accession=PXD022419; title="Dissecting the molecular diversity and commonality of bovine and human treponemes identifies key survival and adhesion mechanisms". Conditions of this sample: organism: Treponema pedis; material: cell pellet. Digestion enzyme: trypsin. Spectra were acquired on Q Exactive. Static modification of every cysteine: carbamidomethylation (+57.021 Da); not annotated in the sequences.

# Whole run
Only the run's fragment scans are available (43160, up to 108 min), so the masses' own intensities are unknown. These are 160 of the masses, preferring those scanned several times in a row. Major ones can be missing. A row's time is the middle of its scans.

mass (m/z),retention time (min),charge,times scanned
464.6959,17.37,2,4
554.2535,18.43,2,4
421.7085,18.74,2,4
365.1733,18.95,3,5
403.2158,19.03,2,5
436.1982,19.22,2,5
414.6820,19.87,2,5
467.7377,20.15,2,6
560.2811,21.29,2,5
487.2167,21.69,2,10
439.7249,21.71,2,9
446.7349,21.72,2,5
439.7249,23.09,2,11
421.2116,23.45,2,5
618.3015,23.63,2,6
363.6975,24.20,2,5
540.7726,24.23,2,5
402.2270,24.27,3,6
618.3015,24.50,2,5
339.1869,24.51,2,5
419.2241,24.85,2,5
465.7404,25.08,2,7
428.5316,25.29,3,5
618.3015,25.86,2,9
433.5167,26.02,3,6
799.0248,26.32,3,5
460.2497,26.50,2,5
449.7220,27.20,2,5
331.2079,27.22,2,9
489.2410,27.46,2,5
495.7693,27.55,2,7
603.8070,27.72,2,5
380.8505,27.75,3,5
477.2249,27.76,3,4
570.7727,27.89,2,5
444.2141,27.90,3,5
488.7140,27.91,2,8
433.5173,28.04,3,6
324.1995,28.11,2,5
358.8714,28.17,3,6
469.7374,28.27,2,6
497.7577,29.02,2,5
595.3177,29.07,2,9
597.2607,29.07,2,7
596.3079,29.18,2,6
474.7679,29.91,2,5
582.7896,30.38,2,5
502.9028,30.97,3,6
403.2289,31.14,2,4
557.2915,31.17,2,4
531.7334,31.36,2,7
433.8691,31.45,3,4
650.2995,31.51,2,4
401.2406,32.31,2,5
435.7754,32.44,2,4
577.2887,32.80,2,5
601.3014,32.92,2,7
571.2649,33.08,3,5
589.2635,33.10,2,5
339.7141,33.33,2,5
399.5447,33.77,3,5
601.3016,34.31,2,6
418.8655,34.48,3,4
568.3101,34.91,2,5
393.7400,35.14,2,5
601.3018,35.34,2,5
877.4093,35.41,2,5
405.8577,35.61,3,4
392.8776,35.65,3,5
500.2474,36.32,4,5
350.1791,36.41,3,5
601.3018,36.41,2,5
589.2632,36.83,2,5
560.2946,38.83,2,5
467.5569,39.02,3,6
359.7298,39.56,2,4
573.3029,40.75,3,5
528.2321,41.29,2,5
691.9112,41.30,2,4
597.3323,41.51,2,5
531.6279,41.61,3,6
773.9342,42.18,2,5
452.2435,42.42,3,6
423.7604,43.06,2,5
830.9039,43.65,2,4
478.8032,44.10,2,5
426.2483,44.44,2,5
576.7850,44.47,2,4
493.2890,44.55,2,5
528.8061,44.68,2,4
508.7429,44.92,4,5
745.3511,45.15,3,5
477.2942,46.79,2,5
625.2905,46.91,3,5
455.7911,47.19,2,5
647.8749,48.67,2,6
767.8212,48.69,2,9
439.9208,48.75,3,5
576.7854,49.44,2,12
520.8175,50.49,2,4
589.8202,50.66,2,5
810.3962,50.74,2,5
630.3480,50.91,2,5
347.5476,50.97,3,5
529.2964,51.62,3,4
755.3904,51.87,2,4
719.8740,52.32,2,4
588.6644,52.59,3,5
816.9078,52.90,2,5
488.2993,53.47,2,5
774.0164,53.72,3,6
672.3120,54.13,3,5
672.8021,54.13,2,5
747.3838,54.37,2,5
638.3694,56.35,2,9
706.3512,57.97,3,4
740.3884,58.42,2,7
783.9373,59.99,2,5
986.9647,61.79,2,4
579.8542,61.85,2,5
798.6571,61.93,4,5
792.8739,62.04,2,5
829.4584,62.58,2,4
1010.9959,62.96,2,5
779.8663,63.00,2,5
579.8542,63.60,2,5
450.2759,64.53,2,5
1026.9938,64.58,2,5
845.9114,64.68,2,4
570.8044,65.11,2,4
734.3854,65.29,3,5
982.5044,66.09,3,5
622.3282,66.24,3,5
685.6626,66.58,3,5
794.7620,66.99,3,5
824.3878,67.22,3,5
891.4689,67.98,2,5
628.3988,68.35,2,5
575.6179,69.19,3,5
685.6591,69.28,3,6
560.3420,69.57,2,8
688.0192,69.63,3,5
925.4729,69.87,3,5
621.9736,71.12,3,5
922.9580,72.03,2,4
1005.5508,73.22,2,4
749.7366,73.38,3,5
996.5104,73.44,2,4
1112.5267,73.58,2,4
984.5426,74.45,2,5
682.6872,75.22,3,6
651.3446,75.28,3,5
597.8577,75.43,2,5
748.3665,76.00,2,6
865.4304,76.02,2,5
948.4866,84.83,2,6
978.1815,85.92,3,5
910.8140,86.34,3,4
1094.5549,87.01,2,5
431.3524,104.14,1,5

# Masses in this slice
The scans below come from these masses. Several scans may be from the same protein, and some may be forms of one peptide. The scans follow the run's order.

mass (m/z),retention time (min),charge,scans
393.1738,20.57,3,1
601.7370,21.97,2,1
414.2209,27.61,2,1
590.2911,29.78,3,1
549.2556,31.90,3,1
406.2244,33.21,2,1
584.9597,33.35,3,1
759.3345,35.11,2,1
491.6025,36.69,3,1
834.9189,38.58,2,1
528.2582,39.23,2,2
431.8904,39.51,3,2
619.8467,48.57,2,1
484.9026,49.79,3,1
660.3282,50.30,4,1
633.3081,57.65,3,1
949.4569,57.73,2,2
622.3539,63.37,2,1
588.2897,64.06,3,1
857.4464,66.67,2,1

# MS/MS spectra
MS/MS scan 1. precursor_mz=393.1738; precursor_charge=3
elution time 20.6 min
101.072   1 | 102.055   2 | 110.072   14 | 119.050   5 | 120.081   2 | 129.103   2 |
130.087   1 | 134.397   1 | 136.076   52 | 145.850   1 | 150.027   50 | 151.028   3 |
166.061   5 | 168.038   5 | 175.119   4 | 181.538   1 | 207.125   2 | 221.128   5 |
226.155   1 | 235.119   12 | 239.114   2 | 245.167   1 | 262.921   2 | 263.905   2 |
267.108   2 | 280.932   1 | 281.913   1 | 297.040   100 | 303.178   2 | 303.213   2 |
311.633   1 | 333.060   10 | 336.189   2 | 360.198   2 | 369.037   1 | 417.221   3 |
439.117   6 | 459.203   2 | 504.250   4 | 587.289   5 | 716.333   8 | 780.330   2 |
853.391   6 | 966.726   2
Putative peptide: YPHEM[Oxidation]SGGQR
Reliability: secure, 99%
Source protein: Oligopeptide ABC transporter ATPase (ykfD, S5ZPN4, Treponema pedis)
Peaks accounted for: 101.072 immonium Q, 102.055 immonium E, 110.072 immonium H, 136.076 immonium Y, 175.119 y1, 303.178 y2, 360.198 y3, 417.221 y4, 459.203 y8++, 504.250 y5, 587.289 y6-CH4SO, 716.333 y7-CH4SO, 780.330 y7, 853.391 y8-CH4SO

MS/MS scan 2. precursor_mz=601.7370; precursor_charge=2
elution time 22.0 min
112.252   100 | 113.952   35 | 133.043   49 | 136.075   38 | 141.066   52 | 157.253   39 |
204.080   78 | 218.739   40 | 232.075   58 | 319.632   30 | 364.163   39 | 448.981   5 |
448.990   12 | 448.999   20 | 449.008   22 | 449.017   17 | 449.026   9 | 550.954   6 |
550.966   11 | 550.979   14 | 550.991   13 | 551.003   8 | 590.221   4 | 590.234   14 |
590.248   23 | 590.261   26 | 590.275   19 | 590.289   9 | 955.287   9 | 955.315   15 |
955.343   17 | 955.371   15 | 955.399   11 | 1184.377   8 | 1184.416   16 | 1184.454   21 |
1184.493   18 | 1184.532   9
Putative peptide: CAYAM[Oxidation]PECGK
Reliability: probable, 90%
Source protein: Oligopeptide ABC transporter ATPase (ykfD, S5ZPN4, Treponema pedis)
Peaks accounted for: 133.043 a1, 136.075 immonium Y, 204.080 a2, 232.075 b2, 364.163 y3, 590.261 y5

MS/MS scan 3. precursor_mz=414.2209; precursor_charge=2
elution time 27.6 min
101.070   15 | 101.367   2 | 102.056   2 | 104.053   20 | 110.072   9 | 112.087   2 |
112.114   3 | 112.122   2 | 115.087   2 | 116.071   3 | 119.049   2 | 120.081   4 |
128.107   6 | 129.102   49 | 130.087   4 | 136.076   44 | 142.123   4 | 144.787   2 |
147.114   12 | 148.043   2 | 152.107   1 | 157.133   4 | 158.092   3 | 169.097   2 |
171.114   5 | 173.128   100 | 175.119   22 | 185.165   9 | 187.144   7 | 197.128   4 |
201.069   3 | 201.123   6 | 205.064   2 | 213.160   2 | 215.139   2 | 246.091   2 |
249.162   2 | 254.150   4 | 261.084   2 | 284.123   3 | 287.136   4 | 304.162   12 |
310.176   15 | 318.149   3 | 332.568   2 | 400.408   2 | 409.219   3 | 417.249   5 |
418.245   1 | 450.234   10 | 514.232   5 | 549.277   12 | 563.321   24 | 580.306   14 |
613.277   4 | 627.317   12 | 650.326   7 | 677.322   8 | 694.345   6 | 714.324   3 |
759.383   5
Putative peptide: TVLGM[Oxidation]YK
Reliability: probable, 95%
Source protein: Oligopeptide ABC transporter ATPase (ykfD, S5ZPN4, Treponema pedis)
Peaks accounted for: 104.053 immonium M, 129.102 y1-H2O, 130.087 y1-NH3, 136.076 immonium Y, 147.114 y1, 171.114 int LG, 173.128 a2, 185.165 int VL-CO, 201.123 b2, 205.064 int GM[Oxidation], 213.160 int VL, 310.176 y2, 318.149 int LGM[Oxidation], 450.234 y4-CH4SO, 514.232 y4, 563.321 y5-CH4SO, 627.317 y5

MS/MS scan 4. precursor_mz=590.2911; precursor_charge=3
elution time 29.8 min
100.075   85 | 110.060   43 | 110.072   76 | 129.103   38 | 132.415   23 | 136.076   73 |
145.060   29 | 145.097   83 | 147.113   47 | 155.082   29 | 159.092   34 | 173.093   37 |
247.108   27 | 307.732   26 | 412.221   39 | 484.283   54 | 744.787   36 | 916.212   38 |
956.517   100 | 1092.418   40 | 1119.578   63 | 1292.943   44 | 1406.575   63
Putative peptide: ATSGSVM[Oxidation]YGSTNIHSLK
Reliability: probable, 90%
Source protein: Oligopeptide ABC transporter ATPase (ykfD, S5ZPN4, Treponema pedis)
Peaks accounted for: 110.072 immonium H, 129.103 y1-H2O, 136.076 immonium Y, 145.060 int SG, 145.097 a2, 147.113 y1, 155.082 b2-H2O, 173.093 b2, 484.283 y4, 956.517 y9, 1119.578 y10

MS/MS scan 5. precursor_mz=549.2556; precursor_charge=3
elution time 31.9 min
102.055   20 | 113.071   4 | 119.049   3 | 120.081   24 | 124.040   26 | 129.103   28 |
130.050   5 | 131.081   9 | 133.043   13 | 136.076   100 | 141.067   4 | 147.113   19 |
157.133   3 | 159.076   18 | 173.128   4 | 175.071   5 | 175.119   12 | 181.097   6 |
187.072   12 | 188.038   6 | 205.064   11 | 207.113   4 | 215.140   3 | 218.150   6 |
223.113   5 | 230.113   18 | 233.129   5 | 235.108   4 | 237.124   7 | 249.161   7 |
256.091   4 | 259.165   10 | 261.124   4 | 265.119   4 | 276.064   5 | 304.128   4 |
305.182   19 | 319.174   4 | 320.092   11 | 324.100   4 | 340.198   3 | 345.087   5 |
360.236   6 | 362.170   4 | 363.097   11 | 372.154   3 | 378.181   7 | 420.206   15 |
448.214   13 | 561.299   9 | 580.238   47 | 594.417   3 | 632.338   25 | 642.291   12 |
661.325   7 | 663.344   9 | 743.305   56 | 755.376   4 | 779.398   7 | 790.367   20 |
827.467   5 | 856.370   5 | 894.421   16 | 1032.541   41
Putative peptide: KNPYTGELYCDSAK
Reliability: secure, 99%
Source protein: Uncharacterized protein (TPE_0566, S5ZKJ1, Treponema pedis)
Peaks accounted for: 102.055 immonium E, 113.071 b2-H2O++, 129.103 y1-H2O, 133.043 immonium C(cam), 136.076 immonium Y, 147.113 y1, 218.150 y2, 305.182 y3, 340.198 b3, 345.087 int CDS-H2O, 362.170 int PYT, 363.097 int CDS, 372.154 y6++, 420.206 y4, 580.238 y5, 661.325 b6, 743.305 y6, 790.367 b7
Another precursor seems to contribute: GM[Oxidation]DFAIESGR, charge 2, m/z 549.75; its peaks: 175.119 y1, 205.064 b2, 319.174 y3, 320.092 b3, 448.214 y4, 561.299 y5, 632.338 y6

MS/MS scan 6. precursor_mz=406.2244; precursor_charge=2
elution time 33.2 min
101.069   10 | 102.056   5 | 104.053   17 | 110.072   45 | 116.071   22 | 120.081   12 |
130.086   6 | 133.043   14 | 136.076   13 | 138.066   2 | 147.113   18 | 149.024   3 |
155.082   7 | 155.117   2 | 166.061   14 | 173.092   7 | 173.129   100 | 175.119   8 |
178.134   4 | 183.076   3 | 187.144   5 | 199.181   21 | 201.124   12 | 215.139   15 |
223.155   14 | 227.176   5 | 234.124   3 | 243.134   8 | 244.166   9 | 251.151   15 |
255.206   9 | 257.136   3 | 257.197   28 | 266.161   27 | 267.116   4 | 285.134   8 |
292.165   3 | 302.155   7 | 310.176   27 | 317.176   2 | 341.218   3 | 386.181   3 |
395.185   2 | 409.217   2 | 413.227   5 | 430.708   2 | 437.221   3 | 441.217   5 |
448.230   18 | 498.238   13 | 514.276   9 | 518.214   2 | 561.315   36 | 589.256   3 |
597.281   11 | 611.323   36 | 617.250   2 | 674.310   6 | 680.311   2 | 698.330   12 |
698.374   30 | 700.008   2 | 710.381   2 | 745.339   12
Compared with scan 3, this peptide measures about 15.99 Da lighter. Recurring here: scan 3's b2, y1 and y2. Shifted by that mass: scan 3's y4 to 498.238, y5 to 611.323.
Putative peptide: TVLGMYK
Reliability: secure, 99%
Source protein: Oligopeptide ABC transporter ATPase (ykfD, S5ZPN4, Treponema pedis)
Peaks accounted for: 104.053 immonium M, 130.086 y1-NH3, 136.076 immonium Y, 147.113 y1, 173.129 a2, 201.124 b2, 292.165 y2-H2O, 302.155 int LGM, 310.176 y2, 441.217 y3, 498.238 y4, 611.323 y5

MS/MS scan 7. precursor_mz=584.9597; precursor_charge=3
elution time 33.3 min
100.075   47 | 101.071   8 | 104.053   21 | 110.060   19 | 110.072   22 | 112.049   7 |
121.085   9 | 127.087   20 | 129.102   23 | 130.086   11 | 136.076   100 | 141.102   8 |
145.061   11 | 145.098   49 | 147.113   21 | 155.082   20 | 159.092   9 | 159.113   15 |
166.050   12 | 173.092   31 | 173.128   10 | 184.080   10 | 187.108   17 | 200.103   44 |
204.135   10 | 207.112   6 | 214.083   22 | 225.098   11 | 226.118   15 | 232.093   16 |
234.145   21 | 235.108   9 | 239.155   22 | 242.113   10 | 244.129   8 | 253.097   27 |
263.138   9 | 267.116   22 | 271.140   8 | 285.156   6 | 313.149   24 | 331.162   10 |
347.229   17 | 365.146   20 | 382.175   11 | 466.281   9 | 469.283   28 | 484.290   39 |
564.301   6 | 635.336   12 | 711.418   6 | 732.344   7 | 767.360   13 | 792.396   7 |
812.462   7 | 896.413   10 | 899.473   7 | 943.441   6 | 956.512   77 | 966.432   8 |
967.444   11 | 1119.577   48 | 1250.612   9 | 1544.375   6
Relative to scan 4, this peptide measures about 15.99 Da lighter. Recurring here: that scan's b2, y1, y4, y9 and y10.
Putative peptide: ATSGSVMYGSTNIHSLK
Reliability: secure, 99%
Source protein: Oligopeptide ABC transporter ATPase (ykfD, S5ZPN4, Treponema pedis)
Peaks accounted for: 104.053 immonium M, 110.072 immonium H, 129.102 y1-H2O, 130.086 y1-NH3, 136.076 immonium Y, 145.061 int SG, 145.098 a2, 147.113 y1, 155.082 b2-H2O, 159.113 int SV-CO, 173.092 b2, 187.108 int SV, 214.083 int SGS-H2O, 225.098 int HS, 226.118 int GSV-H2O, 232.093 int SGS, 242.113 b3-H2O, 244.129 int GSV, 331.162 int SGSV, 347.229 y3, 466.281 y4-H2O, 484.290 y4, 711.418 y6, 812.462 y7, 956.512 y9, 1119.577 y10, 1250.612 y11

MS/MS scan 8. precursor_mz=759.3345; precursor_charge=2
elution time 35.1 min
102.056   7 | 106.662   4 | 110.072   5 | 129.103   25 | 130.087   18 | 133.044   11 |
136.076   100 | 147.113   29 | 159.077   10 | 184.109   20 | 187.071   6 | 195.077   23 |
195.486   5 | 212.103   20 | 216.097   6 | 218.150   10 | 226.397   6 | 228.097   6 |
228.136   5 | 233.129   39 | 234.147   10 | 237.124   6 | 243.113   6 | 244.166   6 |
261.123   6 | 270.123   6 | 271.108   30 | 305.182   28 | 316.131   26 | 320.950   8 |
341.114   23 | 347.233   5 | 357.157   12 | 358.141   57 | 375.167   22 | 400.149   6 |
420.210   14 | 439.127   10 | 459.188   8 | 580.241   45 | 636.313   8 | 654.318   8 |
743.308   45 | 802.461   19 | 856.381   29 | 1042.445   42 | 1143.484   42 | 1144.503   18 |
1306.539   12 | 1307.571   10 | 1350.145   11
Against scan 5, the neutral mass is about 128.09 Da lighter. Recurring here: that scan's y1, y2, y3, y4, y5 and y6. Shifted by that mass: that scan's b3 to 212.103 (b2 here).
Putative peptide: NPYTGELYCDSAK
Reliability: secure, 99%
Source protein: Uncharacterized protein (TPE_0566, S5ZKJ1, Treponema pedis)
Peaks accounted for: 102.056 immonium E, 129.103 y1-H2O, 130.087 y1-NH3, 133.044 immonium C(cam), 136.076 immonium Y, 147.113 y1, 159.077 int TG, 184.109 a2, 187.071 int GE, 195.077 b2-NH3, 212.103 b2, 218.150 y2, 233.129 int PY-CO, 261.123 int PY, 305.182 y3, 357.157 b3-H2O, 358.141 b3-NH3, 375.167 b3, 420.210 y4, 439.127 int YCD, 459.188 b4-NH3, 580.241 y5, 743.308 y6, 856.381 y7, 1042.445 y9

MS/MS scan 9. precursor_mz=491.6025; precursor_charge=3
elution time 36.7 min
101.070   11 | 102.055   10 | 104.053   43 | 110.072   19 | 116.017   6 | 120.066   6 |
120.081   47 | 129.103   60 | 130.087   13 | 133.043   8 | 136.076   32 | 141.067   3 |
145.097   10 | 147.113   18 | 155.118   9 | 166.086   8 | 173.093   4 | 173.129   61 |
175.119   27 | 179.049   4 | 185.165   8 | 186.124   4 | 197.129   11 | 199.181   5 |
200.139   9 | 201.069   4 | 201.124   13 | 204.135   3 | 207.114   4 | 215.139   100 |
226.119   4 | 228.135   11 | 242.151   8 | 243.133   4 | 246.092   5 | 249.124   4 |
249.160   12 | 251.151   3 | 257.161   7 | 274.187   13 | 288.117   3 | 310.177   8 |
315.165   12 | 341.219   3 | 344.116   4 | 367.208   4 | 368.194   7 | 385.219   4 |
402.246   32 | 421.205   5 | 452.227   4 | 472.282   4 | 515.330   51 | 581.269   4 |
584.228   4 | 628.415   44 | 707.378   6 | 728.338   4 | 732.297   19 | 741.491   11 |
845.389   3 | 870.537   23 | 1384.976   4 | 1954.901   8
Putative peptide: MNNDKEILIQVR
Reliability: secure, 99%
Source protein: Oligopeptide ABC transporter ATPase (ykfD, S5ZPN4, Treponema pedis)
Peaks accounted for: 101.070 immonium Q, 102.055 immonium E, 104.053 immonium M, 175.119 y1, 246.092 b2, 257.161 y2-NH3, 274.187 y2, 341.219 int IQV, 385.219 y3-NH3, 402.246 y3, 515.330 y4, 628.415 y5, 732.297 b6, 741.491 y6, 845.389 b7, 870.537 y7

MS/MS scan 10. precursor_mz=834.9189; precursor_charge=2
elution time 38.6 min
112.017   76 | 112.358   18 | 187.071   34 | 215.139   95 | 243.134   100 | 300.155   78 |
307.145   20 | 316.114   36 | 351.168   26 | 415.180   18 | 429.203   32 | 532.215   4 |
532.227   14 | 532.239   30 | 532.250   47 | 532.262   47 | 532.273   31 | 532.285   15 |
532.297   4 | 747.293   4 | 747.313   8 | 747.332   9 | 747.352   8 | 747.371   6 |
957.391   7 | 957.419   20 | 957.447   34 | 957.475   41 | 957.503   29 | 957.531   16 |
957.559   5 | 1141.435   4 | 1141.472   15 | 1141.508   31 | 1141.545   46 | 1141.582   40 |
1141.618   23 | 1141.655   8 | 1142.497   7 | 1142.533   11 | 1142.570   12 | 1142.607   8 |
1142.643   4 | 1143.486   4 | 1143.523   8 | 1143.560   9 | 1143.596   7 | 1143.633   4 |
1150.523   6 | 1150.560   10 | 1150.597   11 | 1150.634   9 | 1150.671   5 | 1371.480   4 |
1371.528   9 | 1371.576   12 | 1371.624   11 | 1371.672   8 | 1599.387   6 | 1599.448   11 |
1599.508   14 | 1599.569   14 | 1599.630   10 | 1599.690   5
Putative peptide: LEGEVPSPINTPAGCK
Reliability: secure, 99%
Source protein: Oligopeptide ABC transporter ATPase (ykfD, S5ZPN4, Treponema pedis)
Peaks accounted for: 215.139 a2, 243.134 b2, 300.155 b3, 307.145 y2, 316.114 int EGE, 429.203 b4, 532.250 y5, 747.352 y7, 957.475 y9, 1141.582 y11

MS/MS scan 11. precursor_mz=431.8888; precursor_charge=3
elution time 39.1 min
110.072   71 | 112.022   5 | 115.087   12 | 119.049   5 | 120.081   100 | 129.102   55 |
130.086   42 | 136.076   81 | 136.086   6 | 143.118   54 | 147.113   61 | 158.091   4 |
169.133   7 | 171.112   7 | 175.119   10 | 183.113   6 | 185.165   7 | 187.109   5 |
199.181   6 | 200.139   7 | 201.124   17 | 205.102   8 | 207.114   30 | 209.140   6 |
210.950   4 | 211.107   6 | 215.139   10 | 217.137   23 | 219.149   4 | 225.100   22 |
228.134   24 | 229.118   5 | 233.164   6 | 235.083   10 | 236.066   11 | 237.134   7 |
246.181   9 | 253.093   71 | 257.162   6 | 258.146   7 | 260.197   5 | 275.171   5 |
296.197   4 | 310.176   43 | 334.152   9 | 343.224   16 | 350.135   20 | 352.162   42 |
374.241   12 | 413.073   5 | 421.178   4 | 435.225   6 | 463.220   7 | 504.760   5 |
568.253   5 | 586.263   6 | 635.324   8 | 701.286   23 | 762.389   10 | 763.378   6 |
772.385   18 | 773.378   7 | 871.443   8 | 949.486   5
Putative peptide: AVDHVSFDIYK
Reliability: secure, 98%
Source protein: Oligopeptide ABC transporter ATPase (ykfD, S5ZPN4, Treponema pedis)
Peaks accounted for: 110.072 immonium H, 120.081 immonium F, 129.102 y1-H2O, 130.086 y1-NH3, 136.076 immonium Y, 143.118 a2, 147.113 y1, 171.112 b2, 187.109 int VS, 201.124 int DI-CO, 209.140 int HV-CO, 225.100 int DH-CO, 229.118 int DI, 237.134 int HV, 253.093 int DH, 258.146 a3, 310.176 y2, 350.135 int SFD, 352.162 int VDH, 463.220 int SFDI, 504.760 y8++, 772.385 y6

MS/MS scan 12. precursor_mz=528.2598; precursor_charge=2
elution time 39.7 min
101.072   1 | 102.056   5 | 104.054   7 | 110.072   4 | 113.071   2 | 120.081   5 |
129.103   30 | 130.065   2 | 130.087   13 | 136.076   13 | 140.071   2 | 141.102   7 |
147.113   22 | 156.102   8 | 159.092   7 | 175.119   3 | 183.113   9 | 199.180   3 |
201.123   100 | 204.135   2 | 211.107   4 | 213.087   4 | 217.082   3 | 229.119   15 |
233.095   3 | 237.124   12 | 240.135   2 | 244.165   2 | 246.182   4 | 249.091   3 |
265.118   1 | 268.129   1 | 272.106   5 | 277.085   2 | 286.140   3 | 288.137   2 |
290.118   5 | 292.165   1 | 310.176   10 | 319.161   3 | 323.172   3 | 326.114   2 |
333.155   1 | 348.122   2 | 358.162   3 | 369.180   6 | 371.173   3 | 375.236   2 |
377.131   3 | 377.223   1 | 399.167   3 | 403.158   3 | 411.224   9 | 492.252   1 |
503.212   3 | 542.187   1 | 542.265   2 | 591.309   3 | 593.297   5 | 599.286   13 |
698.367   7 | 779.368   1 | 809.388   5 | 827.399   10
Putative peptide: DIEVGMTYK
Reliability: secure, 99%
Source protein: Uncharacterized protein (TPE_0566, S5ZKJ1, Treponema pedis)
Peaks accounted for: 102.056 immonium E, 104.054 immonium M, 129.103 y1-H2O, 130.087 y1-NH3, 136.076 immonium Y, 147.113 y1, 201.123 a2, 211.107 b2-H2O, 229.119 b2, 233.095 int MT, 237.124 int TY-CO, 265.118 int TY, 268.129 int EVG-H2O, 272.106 int GMT-H2O, 286.140 int EVG, 288.137 int VGM, 290.118 int GMT, 292.165 y2-H2O, 310.176 y2, 358.162 b3, 411.224 y3, 542.265 y4, 599.286 y5, 809.388 y7-H2O, 827.399 y7

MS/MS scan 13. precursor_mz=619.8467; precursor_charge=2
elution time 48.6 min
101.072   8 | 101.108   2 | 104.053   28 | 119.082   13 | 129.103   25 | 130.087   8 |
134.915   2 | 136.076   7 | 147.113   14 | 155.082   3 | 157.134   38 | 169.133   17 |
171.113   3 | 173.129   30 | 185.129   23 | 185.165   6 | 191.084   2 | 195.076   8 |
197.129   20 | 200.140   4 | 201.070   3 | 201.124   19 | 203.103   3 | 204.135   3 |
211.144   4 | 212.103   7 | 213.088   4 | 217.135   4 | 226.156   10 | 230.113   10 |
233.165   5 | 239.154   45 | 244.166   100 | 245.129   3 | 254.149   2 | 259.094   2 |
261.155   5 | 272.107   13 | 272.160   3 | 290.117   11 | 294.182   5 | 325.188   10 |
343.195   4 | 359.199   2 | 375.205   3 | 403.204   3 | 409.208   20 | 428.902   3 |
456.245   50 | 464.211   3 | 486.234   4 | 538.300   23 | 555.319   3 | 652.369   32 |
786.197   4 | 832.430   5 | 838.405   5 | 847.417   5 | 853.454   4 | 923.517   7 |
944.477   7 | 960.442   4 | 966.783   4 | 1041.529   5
Putative peptide: ALMSAIPVPDPK
Reliability: secure, 99%
Source protein: Oligopeptide ABC transporter ATPase (ykfD, S5ZPN4, Treponema pedis)
Peaks accounted for: 101.108 immonium K, 104.053 immonium M, 129.103 y1-H2O, 130.087 y1-NH3, 147.113 y1, 157.134 a2, 169.133 int PV-CO, 185.129 b2, 197.129 int PV, 211.144 int IP, 213.088 int PD, 226.156 y2-H2O, 244.166 y2, 254.149 int SAI-H2O, 272.107 int MSA-H2O, 272.160 int SAI, 290.117 int MSA, 294.182 int PVP, 359.199 y3, 375.205 a4, 403.204 b4, 409.208 int PVPD, 456.245 y4, 555.319 y5, 652.369 y6, 923.517 y9

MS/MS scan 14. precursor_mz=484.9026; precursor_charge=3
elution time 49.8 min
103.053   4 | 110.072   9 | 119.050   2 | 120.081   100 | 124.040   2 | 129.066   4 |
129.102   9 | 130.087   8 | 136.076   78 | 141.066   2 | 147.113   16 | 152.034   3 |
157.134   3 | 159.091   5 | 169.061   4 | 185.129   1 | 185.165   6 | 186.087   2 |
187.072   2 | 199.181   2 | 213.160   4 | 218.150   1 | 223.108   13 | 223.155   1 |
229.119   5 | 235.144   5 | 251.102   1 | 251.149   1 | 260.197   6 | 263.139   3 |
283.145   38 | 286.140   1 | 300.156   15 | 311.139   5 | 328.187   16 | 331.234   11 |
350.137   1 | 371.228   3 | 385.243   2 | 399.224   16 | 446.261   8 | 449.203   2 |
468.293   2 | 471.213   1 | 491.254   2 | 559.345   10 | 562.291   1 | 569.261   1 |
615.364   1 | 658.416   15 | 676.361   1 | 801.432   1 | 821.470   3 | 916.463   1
Putative peptide: GQSYTDWFHLAK
Reliability: secure, 99%
Source protein: Uncharacterized protein (TPE_0566, S5ZKJ1, Treponema pedis)
Peaks accounted for: 110.072 immonium H, 120.081 immonium F, 129.102 y1-H2O, 130.087 y1-NH3, 136.076 immonium Y, 147.113 y1, 157.134 int LA-CO, 159.091 immonium W, 169.061 b2-NH3, 185.129 int LA, 186.087 b2, 218.150 y2, 223.108 int SY-CO, 223.155 int HL-CO, 251.102 int SY, 251.149 int HL, 331.234 y3, 468.293 y4, 471.213 int WFH, 615.364 y5, 916.463 y7

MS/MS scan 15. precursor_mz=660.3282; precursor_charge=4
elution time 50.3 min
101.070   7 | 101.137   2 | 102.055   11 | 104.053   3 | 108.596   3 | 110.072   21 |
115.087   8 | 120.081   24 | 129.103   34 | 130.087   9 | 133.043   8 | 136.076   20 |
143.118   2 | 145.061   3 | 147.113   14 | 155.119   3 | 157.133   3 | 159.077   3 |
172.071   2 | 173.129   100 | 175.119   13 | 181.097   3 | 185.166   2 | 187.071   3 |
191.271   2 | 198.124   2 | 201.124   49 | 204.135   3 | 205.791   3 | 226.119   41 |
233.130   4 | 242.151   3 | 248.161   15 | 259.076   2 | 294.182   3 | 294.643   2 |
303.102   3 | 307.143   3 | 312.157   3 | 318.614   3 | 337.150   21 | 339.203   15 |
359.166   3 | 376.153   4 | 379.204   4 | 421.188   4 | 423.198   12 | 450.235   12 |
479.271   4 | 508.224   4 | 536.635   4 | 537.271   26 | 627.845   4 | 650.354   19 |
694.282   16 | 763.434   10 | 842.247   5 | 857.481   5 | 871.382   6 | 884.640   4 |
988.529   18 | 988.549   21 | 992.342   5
Putative peptide: AVDHVSFDIYKGETLGIVGESGCGK
Reliability: probable, 90%
Source protein: Oligopeptide ABC transporter ATPase (ykfD, S5ZPN4, Treponema pedis)
Peaks accounted for: 102.055 immonium E, 110.072 immonium H, 120.081 immonium F, 129.103 y1-H2O, 130.087 y1-NH3, 133.043 immonium C(cam), 136.076 immonium Y, 143.118 a2, 147.113 y1, 204.135 y2, 421.188 y4, 423.198 b4, 508.224 y5, 694.282 y7
Another precursor seems to contribute: SLEPQIISAMTK, charge 2, m/z 659.36; its peaks: 201.124 b2, 248.161 y2, 379.204 y3, 450.235 y4, 537.271 y5, 650.354 y6, 763.434 y7, 988.549 y9

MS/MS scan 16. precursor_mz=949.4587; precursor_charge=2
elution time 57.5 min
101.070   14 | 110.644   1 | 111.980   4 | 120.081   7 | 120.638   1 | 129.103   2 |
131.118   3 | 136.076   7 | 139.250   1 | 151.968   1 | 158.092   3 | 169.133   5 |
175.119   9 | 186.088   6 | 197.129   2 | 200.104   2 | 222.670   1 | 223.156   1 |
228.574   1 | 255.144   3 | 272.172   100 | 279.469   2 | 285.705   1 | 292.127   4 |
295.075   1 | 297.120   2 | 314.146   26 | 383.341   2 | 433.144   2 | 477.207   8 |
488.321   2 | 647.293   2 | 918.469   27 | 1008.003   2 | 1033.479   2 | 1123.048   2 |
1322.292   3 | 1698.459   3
Putative peptide: NAQYIFQDPYASLDPR
Reliability: probable, 90%
Source protein: Oligopeptide ABC transporter ATPase (ykfD, S5ZPN4, Treponema pedis)
Peaks accounted for: 101.070 immonium Q, 120.081 immonium F, 136.076 immonium Y, 158.092 a2, 175.119 y1, 186.088 b2, 200.104 int AQ, 255.144 y2-NH3, 272.172 y2, 292.127 int QY, 297.120 b3-NH3, 314.146 b3, 477.207 b4, 918.469 y8

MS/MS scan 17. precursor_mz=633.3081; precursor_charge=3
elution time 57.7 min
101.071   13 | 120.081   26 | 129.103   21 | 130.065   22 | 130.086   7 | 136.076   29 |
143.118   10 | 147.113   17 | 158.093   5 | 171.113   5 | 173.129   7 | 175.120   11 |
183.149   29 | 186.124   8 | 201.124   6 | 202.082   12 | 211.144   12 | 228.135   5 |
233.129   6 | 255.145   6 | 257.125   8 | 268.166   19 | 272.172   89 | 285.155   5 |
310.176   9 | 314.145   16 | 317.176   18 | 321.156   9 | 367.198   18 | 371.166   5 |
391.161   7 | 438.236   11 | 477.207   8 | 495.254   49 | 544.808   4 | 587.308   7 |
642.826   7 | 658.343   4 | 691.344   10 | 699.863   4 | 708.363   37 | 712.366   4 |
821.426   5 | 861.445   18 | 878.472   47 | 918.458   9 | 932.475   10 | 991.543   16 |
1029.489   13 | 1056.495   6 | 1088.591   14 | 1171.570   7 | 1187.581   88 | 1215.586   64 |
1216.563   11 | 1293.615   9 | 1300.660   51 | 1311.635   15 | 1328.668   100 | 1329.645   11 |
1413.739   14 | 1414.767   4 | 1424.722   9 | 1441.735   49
The same neutral mass as scan 16, at another charge and at about the same time. Shared peaks include that scan's b3, b4, y1, y2 and y8.
Putative peptide: NAQYIFQDPYASLDPR
Reliability: secure, 99%
Source protein: Oligopeptide ABC transporter ATPase (ykfD, S5ZPN4, Treponema pedis)
Peaks accounted for: 101.071 immonium Q, 120.081 immonium F, 136.076 immonium Y, 158.093 a2, 175.120 y1, 255.145 y2-NH3, 272.172 y2, 285.155 y5-H2O++, 314.145 b3, 477.207 b4, 587.308 y5, 658.343 y6, 821.426 y7, 918.458 y8, 1293.615 b11-H2O

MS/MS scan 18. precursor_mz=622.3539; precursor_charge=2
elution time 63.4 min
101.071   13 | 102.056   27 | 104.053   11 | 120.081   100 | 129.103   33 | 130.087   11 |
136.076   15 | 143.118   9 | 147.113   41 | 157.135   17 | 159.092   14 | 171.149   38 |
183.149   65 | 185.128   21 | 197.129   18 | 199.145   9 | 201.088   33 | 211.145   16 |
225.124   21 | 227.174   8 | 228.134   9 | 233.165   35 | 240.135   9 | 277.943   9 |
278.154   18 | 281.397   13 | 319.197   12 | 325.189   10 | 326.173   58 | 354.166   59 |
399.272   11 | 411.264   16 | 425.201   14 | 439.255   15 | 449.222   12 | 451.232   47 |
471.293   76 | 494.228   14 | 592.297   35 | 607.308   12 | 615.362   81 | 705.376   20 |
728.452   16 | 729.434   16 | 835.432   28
Putative peptide: unidentified

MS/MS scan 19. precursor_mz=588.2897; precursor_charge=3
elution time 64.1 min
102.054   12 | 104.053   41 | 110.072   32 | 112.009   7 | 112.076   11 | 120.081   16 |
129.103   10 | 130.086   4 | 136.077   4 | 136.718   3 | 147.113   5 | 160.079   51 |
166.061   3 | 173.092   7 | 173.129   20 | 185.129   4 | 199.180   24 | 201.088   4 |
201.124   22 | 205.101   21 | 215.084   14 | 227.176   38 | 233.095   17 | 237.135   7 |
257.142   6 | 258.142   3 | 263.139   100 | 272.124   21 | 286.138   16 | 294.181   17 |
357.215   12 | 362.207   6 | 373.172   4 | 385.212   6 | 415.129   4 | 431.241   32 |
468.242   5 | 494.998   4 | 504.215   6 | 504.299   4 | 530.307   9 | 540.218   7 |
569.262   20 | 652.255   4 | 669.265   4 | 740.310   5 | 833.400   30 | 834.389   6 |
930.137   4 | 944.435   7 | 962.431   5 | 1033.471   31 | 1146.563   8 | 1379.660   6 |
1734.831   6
Putative peptide: MTVGDIIAEGMDVHFK
Reliability: secure, 99%
Source protein: Oligopeptide ABC transporter ATPase (ykfD, S5ZPN4, Treponema pedis)
Peaks accounted for: 102.054 immonium E, 104.053 immonium M, 110.072 immonium H, 120.081 immonium F, 129.103 y1-H2O, 130.086 y1-NH3, 147.113 y1, 205.101 a2, 215.084 b2-H2O, 233.095 b2, 257.142 y4-NH3++, 272.124 int VGD, 286.138 int GDI, 294.181 y2, 373.172 int TVGD, 431.241 y3, 504.215 b5, 530.307 y4, 833.400 y7, 944.435 y8-H2O, 962.431 y8, 1033.471 y9, 1146.563 y10

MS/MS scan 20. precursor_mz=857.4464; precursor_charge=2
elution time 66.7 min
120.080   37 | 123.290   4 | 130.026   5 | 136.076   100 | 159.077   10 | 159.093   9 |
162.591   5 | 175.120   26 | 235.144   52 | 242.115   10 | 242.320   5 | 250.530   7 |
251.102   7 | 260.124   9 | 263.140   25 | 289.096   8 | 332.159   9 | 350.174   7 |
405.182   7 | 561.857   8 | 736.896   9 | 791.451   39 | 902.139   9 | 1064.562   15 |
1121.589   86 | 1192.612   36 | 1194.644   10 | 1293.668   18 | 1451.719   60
Putative peptide: VYSATAGCIGFWLIR
Reliability: secure, 99%
Source protein: Uncharacterized protein (TPE_0566, S5ZKJ1, Treponema pedis)
Peaks accounted for: 120.080 immonium F, 136.076 immonium Y, 159.093 immonium W, 175.120 y1, 235.144 a2, 251.102 int YS, 260.124 int SAT, 263.140 b2, 289.096 int AGC, 332.159 b3-H2O, 350.174 b3, 791.451 y6, 1064.562 y8, 1121.589 y9, 1192.612 y10, 1293.668 y11, 1451.719 y13

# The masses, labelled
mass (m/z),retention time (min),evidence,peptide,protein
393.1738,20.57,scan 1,YPHEM[Oxidation]SGGQR,ykfD
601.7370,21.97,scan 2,CAYAM[Oxidation]PECGK,ykfD
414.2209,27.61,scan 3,TVLGM[Oxidation]YK,ykfD
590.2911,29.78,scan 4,ATSGSVM[Oxidation]YGSTNIHSLK,ykfD
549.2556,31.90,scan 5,KNPYTGELYCDSAK,Uncharacterized protein (S5ZKJ1)
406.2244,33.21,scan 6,TVLGMYK,ykfD
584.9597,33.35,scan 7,ATSGSVMYGSTNIHSLK,ykfD
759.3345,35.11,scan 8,NPYTGELYCDSAK,Uncharacterized protein (S5ZKJ1)
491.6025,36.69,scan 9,MNNDKEILIQVR,ykfD
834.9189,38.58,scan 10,LEGEVPSPINTPAGCK,ykfD
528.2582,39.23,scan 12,DIEVGMTYK,Uncharacterized protein (S5ZKJ1)
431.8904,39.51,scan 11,AVDHVSFDIYK,ykfD
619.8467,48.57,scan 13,ALMSAIPVPDPK,ykfD
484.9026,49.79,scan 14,GQSYTDWFHLAK,Uncharacterized protein (S5ZKJ1)
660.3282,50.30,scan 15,AVDHVSFDIYKGETLGIVGESGCGK,ykfD
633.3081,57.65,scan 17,NAQYIFQDPYASLDPR,ykfD
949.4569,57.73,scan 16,NAQYIFQDPYASLDPR,ykfD
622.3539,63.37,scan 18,unlabelled,-
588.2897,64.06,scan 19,MTVGDIIAEGMDVHFK,ykfD
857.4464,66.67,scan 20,VYSATAGCIGFWLIR,Uncharacterized protein (S5ZKJ1)

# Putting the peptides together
- Scans 1, 2, 3, 4, 6, 7, 9, 10, 11, 13, 15, 16, 17 and 19: 11 peptides of Oligopeptide ABC transporter ATPase (ykfD, S5ZPN4, Treponema pedis). These scans cover residues 1-12, 28-52, 58-81, 91-122, 149-158, 251-262, 272-287 and 292-301 of its 322 residues.
- Scans 5, 8, 12, 14 and 20: 5 peptides of Uncharacterized protein (TPE_0566, S5ZKJ1, Treponema pedis). These scans cover residues 58-84, 123-131 and 305-318 of its 329 residues.